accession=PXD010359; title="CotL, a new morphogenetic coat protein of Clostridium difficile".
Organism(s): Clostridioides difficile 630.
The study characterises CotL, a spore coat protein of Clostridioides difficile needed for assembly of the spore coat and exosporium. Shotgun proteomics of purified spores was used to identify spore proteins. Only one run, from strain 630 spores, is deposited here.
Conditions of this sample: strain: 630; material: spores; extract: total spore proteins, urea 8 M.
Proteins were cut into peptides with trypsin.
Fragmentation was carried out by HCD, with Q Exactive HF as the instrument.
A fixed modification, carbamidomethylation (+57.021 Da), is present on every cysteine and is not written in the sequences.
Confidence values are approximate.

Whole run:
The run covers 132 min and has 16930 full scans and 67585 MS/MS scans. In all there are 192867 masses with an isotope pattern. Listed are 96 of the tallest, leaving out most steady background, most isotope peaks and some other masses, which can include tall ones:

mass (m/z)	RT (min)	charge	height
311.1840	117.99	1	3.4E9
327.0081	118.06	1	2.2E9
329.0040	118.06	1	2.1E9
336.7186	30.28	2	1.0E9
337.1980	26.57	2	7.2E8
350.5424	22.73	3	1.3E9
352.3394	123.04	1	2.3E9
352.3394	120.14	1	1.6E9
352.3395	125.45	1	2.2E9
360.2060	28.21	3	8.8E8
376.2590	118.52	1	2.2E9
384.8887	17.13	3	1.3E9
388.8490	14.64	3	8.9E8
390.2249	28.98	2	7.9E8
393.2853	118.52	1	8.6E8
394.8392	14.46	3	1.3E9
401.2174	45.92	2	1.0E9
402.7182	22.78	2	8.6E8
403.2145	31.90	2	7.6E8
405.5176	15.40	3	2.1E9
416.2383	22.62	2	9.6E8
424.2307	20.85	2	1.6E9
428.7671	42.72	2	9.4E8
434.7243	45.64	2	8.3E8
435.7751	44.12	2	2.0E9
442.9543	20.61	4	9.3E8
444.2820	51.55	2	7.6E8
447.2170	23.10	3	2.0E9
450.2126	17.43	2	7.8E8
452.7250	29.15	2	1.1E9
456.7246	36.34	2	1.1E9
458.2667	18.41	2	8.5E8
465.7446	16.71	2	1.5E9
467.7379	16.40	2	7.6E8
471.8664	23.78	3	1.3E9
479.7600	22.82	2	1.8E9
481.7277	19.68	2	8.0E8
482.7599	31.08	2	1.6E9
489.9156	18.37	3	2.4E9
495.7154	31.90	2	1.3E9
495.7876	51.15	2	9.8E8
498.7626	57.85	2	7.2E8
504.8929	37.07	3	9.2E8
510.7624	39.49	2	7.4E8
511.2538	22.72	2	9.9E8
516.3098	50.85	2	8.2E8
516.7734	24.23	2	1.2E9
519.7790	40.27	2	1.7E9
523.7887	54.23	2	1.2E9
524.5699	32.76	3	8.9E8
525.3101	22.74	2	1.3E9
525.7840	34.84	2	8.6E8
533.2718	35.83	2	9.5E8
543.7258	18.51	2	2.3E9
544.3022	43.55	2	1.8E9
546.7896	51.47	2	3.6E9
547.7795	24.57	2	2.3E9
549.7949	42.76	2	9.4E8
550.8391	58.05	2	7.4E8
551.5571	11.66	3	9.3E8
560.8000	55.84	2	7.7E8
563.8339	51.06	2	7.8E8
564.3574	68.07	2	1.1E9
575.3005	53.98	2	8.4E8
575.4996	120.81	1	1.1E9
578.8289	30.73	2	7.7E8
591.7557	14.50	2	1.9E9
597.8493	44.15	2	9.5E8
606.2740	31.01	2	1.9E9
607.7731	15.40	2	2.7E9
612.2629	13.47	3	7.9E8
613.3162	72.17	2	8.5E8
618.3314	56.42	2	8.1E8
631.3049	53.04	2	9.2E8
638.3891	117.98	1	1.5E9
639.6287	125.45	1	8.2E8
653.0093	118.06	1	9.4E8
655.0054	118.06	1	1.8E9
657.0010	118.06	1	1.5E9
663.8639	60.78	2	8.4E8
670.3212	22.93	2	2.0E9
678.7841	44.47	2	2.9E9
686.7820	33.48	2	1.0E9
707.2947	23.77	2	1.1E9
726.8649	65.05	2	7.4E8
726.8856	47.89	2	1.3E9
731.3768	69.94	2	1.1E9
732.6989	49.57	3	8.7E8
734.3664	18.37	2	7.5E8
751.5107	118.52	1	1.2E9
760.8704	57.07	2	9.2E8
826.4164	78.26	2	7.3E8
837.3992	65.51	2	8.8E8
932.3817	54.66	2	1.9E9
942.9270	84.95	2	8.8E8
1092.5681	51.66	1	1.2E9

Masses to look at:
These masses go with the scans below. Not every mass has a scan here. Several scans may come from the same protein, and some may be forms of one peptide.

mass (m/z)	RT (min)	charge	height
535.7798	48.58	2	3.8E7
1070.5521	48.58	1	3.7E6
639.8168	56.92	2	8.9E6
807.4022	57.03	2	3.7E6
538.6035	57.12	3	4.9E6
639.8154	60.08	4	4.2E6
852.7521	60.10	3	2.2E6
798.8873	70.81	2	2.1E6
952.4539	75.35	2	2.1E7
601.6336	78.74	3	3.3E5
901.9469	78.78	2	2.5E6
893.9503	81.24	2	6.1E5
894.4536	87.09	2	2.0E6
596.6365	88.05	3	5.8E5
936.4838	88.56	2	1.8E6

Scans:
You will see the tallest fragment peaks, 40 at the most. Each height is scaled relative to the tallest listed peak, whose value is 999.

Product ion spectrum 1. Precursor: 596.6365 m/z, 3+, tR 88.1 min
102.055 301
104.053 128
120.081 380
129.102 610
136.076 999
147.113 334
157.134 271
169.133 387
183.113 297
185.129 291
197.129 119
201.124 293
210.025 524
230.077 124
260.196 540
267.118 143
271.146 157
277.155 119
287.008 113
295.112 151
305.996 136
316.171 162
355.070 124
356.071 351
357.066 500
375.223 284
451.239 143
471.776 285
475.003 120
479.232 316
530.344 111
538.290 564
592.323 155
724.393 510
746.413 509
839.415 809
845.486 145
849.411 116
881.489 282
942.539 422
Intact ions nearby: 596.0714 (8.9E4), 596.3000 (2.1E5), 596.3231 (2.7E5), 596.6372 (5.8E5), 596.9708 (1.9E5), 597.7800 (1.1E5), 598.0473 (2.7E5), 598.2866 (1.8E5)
Peak identities: 147.113 y1, 260.196 y2, 375.223 y3, 538.290 y4, 724.393 y6, 839.415 y7, 185.129 b2, 316.171 b3, 479.232 b4, 592.323 b5, 849.411 b7, 129.102 y1-H2O, 157.134 a2, 451.239 a4, 267.118 internal MY-CO, 277.155 internal YI, 295.112 internal MY, 102.055 immonium E, 104.053 immonium M, 136.076 immonium Y
Sequences that fit: {"LAMYIQEVDSVYDLK isolated at M+1": "99%"}

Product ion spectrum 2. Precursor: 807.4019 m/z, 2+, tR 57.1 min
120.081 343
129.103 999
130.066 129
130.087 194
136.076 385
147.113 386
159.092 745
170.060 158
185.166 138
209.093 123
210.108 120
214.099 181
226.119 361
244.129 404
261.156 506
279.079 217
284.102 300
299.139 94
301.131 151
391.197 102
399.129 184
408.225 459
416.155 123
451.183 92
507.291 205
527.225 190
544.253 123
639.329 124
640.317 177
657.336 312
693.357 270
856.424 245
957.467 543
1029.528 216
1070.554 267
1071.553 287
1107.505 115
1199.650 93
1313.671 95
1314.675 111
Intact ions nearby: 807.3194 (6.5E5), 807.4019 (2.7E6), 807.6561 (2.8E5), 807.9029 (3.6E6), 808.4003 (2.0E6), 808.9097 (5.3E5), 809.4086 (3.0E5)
Peak identities: 147.113 y1, 261.156 y2, 408.225 y3, 507.291 y4, 693.357 y6, 856.424 y7, 957.467 y8, 1070.554 y9, 1313.671 y11, 301.131 b2, 416.155 b3, 544.253 b4, 657.336 b5, 1107.505 b9, 129.103 y1-H2O, 130.087 y1-NH3, 244.129 y2-NH3, 391.197 y3-NH3, 284.102 b2-NH3, 399.129 b3-NH3, 527.225 b4-NH3, 639.329 b5-H2O, 451.183 internal TYGE, 120.081 immonium F, 136.076 immonium Y, 159.092 immonium W, 1071.553 y9 13C, 1314.675 y11 13C
Sequences that fit: {"WNDKITYGEVFNK": "99%"}

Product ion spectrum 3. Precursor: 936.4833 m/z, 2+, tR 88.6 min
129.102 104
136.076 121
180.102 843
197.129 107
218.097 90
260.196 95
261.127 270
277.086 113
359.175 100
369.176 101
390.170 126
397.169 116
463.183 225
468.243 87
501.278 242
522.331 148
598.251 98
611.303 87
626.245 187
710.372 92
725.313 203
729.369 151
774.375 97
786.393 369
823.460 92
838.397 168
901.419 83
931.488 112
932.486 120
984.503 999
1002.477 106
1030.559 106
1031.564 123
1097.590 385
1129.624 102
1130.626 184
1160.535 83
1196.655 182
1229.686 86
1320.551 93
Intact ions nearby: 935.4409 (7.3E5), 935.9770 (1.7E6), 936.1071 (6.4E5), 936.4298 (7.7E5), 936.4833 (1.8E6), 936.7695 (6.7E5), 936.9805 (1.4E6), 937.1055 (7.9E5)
Peak identities: 260.196 y2, 522.331 y4, 1097.590 y9, 1196.655 y10, 261.127 b2, 390.170 b3, 774.375 b7, 984.503 b9, 129.102 y1-H2O, 197.129 b2-CH4SO, 611.303 b6-CH4SO, 710.372 b7-CH4SO, 823.460 b8-CH4SO, 463.183 internal PSYD, 626.245 internal PSYDY, 725.313 internal PSYDYV, 136.076 immonium Y
Sequences that fit: {"LM[Oxidation]EN[Deamidated]GLVIPSYDYVLK isolated at M+1": "90%"}

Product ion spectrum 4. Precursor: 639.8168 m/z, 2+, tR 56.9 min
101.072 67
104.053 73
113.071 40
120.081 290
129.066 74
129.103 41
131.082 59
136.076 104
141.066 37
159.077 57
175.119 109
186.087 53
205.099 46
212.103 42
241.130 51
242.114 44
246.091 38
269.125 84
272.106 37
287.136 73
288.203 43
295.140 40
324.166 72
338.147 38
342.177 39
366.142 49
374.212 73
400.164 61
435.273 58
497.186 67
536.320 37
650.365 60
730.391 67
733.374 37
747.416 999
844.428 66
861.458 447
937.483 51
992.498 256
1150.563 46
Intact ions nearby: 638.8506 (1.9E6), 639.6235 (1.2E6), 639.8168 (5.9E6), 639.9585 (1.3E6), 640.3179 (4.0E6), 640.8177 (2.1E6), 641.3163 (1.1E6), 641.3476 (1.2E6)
Peak identities: 175.119 y1, 288.203 y2, 435.273 y3, 536.320 y4, 650.365 y5, 747.416 y6, 374.212 y6^2, 861.458 y7, 992.498 y8, 1150.563 y10, 129.066 b2, 186.087 b3, 287.136 b4, 730.391 y6-NH3, 844.428 y7-NH3, 269.125 b4-H2O, 400.164 b5-H2O, 101.072 a2, 131.082 internal GT-CO, 141.066 internal GT-H2O, 159.077 internal GT, 212.103 internal NP, 246.091 internal MN, 104.053 immonium M, 120.081 immonium F
Sequences that fit: {"GAGTMNPNTFLR": "99%"}

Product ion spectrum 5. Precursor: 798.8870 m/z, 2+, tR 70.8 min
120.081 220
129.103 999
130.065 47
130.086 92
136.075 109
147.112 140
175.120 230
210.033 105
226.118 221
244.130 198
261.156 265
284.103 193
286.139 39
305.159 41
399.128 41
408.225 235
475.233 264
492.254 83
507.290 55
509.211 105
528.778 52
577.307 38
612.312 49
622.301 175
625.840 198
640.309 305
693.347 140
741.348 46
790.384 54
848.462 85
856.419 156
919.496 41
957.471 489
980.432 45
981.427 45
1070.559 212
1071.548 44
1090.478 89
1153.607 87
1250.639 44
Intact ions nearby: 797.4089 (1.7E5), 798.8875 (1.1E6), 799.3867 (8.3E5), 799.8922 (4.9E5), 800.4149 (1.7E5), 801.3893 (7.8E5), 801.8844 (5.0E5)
Relative to scan 2, the neutral mass is about 17.03 Da lighter. Shared peaks include scan 2's y1, y2, y3, y4, y6, y7, y8 and y9. Moved by the same mass: scan 2's b2 to 284.103, b3 to 399.128, b5 to 640.309, b9 to 1090.478.
Peak identities: 147.112 y1, 261.156 y2, 408.225 y3, 507.290 y4, 693.347 y6, 856.419 y7, 957.471 y8, 1070.559 y9, 284.103 b2, 399.128 b3, 640.309 b5, 741.348 b6, 1090.478 b9, 129.103 y1-H2O, 130.086 y1-NH3, 244.130 y2-NH3, 509.211 b4-H2O, 622.301 b5-H2O, 612.312 a5, 790.384 prec-NH3^2, 286.139 internal GEV, 120.081 immonium F, 136.075 immonium Y
Sequences that fit: {"WN[Ammonia-loss]DKITYGEVFNK": "70%"}

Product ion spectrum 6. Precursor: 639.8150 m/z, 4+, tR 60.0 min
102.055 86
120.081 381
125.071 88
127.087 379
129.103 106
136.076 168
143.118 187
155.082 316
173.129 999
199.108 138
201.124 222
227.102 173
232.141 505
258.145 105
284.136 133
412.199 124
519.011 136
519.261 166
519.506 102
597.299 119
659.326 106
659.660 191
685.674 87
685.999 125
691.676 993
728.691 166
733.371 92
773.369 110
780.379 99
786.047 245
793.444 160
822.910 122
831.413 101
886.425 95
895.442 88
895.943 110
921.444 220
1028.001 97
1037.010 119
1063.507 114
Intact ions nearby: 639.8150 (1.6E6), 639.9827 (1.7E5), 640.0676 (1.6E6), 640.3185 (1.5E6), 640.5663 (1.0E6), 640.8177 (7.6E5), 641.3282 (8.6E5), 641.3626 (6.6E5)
Peak identities: 232.141 y2, 831.413 y14^2, 597.299 y15^3, 659.326 y16^3, 1037.010 y17^2, 691.676 y17^3, 786.047 y20^3, 201.124 b2, 258.145 b3, 773.369 y13-NH3^2, 1028.001 y17-H2O^2, 173.129 a2, 127.087 internal GP-CO, 155.082 internal GP, 199.108 internal PE-CO, 227.102 internal PE, 412.199 internal PWQ, 102.055 immonium E, 136.076 immonium Y, 659.660 y16^3 13C
Sequences that fit: {"SLGPEPWQVCYVEPSRRPADGR": "90%"}

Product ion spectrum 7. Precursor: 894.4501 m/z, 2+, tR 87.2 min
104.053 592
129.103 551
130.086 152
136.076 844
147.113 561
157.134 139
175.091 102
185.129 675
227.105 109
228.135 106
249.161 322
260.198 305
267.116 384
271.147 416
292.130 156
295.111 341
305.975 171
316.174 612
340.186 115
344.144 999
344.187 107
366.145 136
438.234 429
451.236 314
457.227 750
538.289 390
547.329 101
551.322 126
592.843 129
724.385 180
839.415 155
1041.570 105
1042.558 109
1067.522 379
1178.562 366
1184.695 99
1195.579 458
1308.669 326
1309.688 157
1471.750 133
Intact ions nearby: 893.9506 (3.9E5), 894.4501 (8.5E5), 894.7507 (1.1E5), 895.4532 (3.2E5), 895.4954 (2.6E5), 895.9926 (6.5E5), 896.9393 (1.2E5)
Peak identities: 147.113 y1, 260.198 y2, 538.289 y4, 724.385 y6, 839.415 y7, 1067.522 y9, 1195.579 y10, 1308.669 y11, 1471.750 y12, 185.129 b2, 316.174 b3, 129.103 y1-H2O, 130.086 y1-NH3, 1178.562 y10-NH3, 157.134 a2, 267.116 internal MY-CO, 295.111 internal MY, 344.144 internal EVD, 104.053 immonium M, 136.076 immonium Y
Sequences that fit: {"LAMYIQEVDSVYDLK isolated at M+1": "99%"}

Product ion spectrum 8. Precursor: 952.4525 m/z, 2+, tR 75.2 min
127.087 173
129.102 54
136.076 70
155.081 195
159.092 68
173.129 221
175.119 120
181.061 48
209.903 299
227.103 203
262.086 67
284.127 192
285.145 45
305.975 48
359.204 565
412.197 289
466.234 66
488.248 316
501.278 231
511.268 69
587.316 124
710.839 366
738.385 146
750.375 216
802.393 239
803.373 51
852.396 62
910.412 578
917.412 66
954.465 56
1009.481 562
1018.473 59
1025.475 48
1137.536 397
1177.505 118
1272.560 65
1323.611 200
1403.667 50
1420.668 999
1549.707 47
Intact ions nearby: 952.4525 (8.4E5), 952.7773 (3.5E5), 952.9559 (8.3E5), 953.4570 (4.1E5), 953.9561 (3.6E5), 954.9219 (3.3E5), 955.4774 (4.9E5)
Peak identities: 175.119 y1, 359.204 y3, 488.248 y4, 587.316 y5, 750.375 y6, 910.412 y7, 1009.481 y8, 1137.536 y9, 1323.611 y10, 1420.668 y11, 710.839 y11^2, 1549.707 y12, 852.396 y14^2, 466.234 b5-H2O, 173.129 a2, 127.087 internal GP-CO, 155.081 internal GP, 227.103 internal PE, 412.197 internal PWQ, 511.268 internal PWQV, 136.076 immonium Y, 159.092 immonium W
Sequences that fit: {"SLGPEPWQVCYVEPSR": "99%"}

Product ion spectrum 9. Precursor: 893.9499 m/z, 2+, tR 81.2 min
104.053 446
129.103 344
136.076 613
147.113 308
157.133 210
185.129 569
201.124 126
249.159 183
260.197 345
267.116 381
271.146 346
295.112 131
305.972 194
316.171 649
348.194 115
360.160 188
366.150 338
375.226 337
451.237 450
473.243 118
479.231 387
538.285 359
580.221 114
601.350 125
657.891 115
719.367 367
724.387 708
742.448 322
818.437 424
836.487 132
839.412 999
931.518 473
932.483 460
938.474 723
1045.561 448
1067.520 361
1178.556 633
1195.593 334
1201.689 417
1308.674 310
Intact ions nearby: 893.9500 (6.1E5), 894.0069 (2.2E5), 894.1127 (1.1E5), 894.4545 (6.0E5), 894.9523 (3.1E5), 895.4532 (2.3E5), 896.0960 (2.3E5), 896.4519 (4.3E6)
Peak identities: 147.113 y1, 260.197 y2, 375.226 y3, 538.285 y4, 724.387 y6, 839.412 y7, 938.474 y8, 1067.520 y9, 1195.593 y10, 1308.674 y11, 185.129 b2, 316.171 b3, 479.231 b4, 129.103 y1-H2O, 1178.556 y10-NH3, 157.133 a2, 451.237 a4, 267.116 internal MY-CO, 295.112 internal MY, 366.150 internal AMY, 104.053 immonium M, 136.076 immonium Y
Sequences that fit: {"LAMYIQEVDSVYDLK": "99%"}

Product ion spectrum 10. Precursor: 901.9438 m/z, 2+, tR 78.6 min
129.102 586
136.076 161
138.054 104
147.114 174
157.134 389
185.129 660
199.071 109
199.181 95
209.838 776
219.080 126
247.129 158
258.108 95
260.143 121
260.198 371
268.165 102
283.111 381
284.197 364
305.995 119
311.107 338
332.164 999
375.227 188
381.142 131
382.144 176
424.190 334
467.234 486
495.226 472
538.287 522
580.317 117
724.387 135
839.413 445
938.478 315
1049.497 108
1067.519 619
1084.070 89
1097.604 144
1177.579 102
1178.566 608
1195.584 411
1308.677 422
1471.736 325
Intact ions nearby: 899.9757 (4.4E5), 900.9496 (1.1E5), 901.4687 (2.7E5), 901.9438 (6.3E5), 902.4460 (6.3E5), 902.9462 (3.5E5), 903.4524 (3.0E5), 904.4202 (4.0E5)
Relative to scan 9, the neutral mass is about 15.99 Da heavier. Shared peaks include that scan's y3, y4, y6, y7, y8, y9, y10 and y11. Shifted by that mass: scan 9's b3 to 332.164, b4 to 495.226.
Peak identities: 147.114 y1, 260.198 y2, 375.227 y3, 538.287 y4, 724.387 y6, 839.413 y7, 938.478 y8, 1067.519 y9, 1195.584 y10, 1308.677 y11, 1471.736 y12, 185.129 b2, 332.164 b3, 495.226 b4, 129.102 y1-H2O, 1049.497 y9-H2O, 1177.579 y10-H2O, 1178.566 y10-NH3, 268.165 b3-CH4SO, 157.134 a2, 467.234 a4, 219.080 internal AM[Oxidation], 258.108 internal QE, 283.111 internal M[Oxidation]Y-CO, 311.107 internal M[Oxidation]Y, 382.144 internal AM[Oxidation]Y, 424.190 internal M[Oxidation]YI, 136.076 immonium Y
Sequences that fit: {"LAM[Oxidation]YIQEVDSVYDLK": "99%"}

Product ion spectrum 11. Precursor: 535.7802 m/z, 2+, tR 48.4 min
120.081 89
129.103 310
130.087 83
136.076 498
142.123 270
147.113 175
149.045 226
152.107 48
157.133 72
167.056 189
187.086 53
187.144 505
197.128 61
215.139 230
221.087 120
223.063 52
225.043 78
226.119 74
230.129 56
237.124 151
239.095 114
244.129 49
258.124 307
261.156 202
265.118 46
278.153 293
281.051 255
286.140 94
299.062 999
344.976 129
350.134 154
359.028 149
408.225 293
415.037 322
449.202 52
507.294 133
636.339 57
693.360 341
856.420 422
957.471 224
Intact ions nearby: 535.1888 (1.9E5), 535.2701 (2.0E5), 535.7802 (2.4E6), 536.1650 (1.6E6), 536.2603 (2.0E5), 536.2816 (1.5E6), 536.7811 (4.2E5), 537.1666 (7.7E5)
Against scan 2, this peptide measures about 543.24 Da lighter. The peaks in common include scan 2's y1, y2, y3, y4, y6, y7 and y8.
Peak identities: 147.113 y1, 261.156 y2, 408.225 y3, 507.294 y4, 636.339 y5, 693.360 y6, 856.420 y7, 957.471 y8, 215.139 b2, 129.103 y1-H2O, 130.087 y1-NH3, 244.129 y2-NH3, 197.128 b2-H2O, 187.144 a2, 237.124 internal TY-CO, 265.118 internal TY, 286.140 internal GEV, 350.134 internal YGE, 449.202 internal YGEV, 120.081 immonium F, 136.076 immonium Y
Sequences that fit: {"ITYGEVFNK": "99%"}

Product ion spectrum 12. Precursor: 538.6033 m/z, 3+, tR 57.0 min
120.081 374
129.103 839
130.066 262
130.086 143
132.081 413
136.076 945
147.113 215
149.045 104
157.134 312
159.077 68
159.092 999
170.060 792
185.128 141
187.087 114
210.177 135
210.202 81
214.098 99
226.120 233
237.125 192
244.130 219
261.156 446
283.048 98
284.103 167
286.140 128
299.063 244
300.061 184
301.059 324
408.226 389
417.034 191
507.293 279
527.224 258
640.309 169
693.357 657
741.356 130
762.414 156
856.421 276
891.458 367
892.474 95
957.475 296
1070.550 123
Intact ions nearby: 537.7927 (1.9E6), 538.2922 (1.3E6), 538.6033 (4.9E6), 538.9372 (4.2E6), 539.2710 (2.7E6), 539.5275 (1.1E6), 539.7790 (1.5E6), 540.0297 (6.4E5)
The same neutral mass as scan 2, at another charge and at about the same time. Shared peaks include that scan's y1, y2, y3, y4, y6, y7, y8 and y9.
Peak identities: 147.113 y1, 261.156 y2, 408.226 y3, 507.293 y4, 693.357 y6, 856.421 y7, 957.475 y8, 1070.550 y9, 129.103 y1-H2O, 130.086 y1-NH3, 244.130 y2-NH3, 284.103 b2-NH3, 527.224 b4-NH3, 640.309 b5-NH3, 741.356 b6-NH3, 286.140 internal GEV, 120.081 immonium F, 136.076 immonium Y, 159.092 immonium W
Sequences that fit: {"WNDKITYGEVFNK": "99%"}

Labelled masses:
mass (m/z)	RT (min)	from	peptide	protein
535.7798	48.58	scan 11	ITYGEVFNK	glyQ
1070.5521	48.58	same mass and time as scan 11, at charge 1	ITYGEVFNK	glyQ
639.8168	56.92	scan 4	GAGTMNPNTFLR	glyQ
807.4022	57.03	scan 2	WNDKITYGEVFNK	glyQ
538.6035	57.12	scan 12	WNDKITYGEVFNK	glyQ
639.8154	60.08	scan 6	SLGPEPWQVCYVEPSRRPADGR	glyQ
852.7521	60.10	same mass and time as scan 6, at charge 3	SLGPEPWQVCYVEPSRRPADGR	glyQ
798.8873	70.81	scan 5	WN[Ammonia-loss]DKITYGEVFNK (uncertain)	glyQ, if the peptide is right
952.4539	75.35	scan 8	SLGPEPWQVCYVEPSR	glyQ
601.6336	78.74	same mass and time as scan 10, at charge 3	LAM[Oxidation]YIQEVDSVYDLK	glyQ
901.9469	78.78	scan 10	LAM[Oxidation]YIQEVDSVYDLK	glyQ
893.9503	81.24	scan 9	LAMYIQEVDSVYDLK	glyQ
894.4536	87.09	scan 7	LAMYIQEVDSVYDLK isolated at M+1	glyQ
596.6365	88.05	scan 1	LAMYIQEVDSVYDLK isolated at M+1	glyQ
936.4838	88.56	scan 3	LM[Oxidation]EN[Deamidated]GLVIPSYDYVLK isolated at M+1	glyQ

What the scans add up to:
- Scans 1, 2, 3, 4, 6, 7, 8, 9, 10, 11 and 12: 7 peptides of Glycine--tRNA ligase alpha subunit (glyQ, Q182B9). These scans cover residues 30-63, 164-191 and 223-238 of its 292 residues. Scan 5 may belong here too.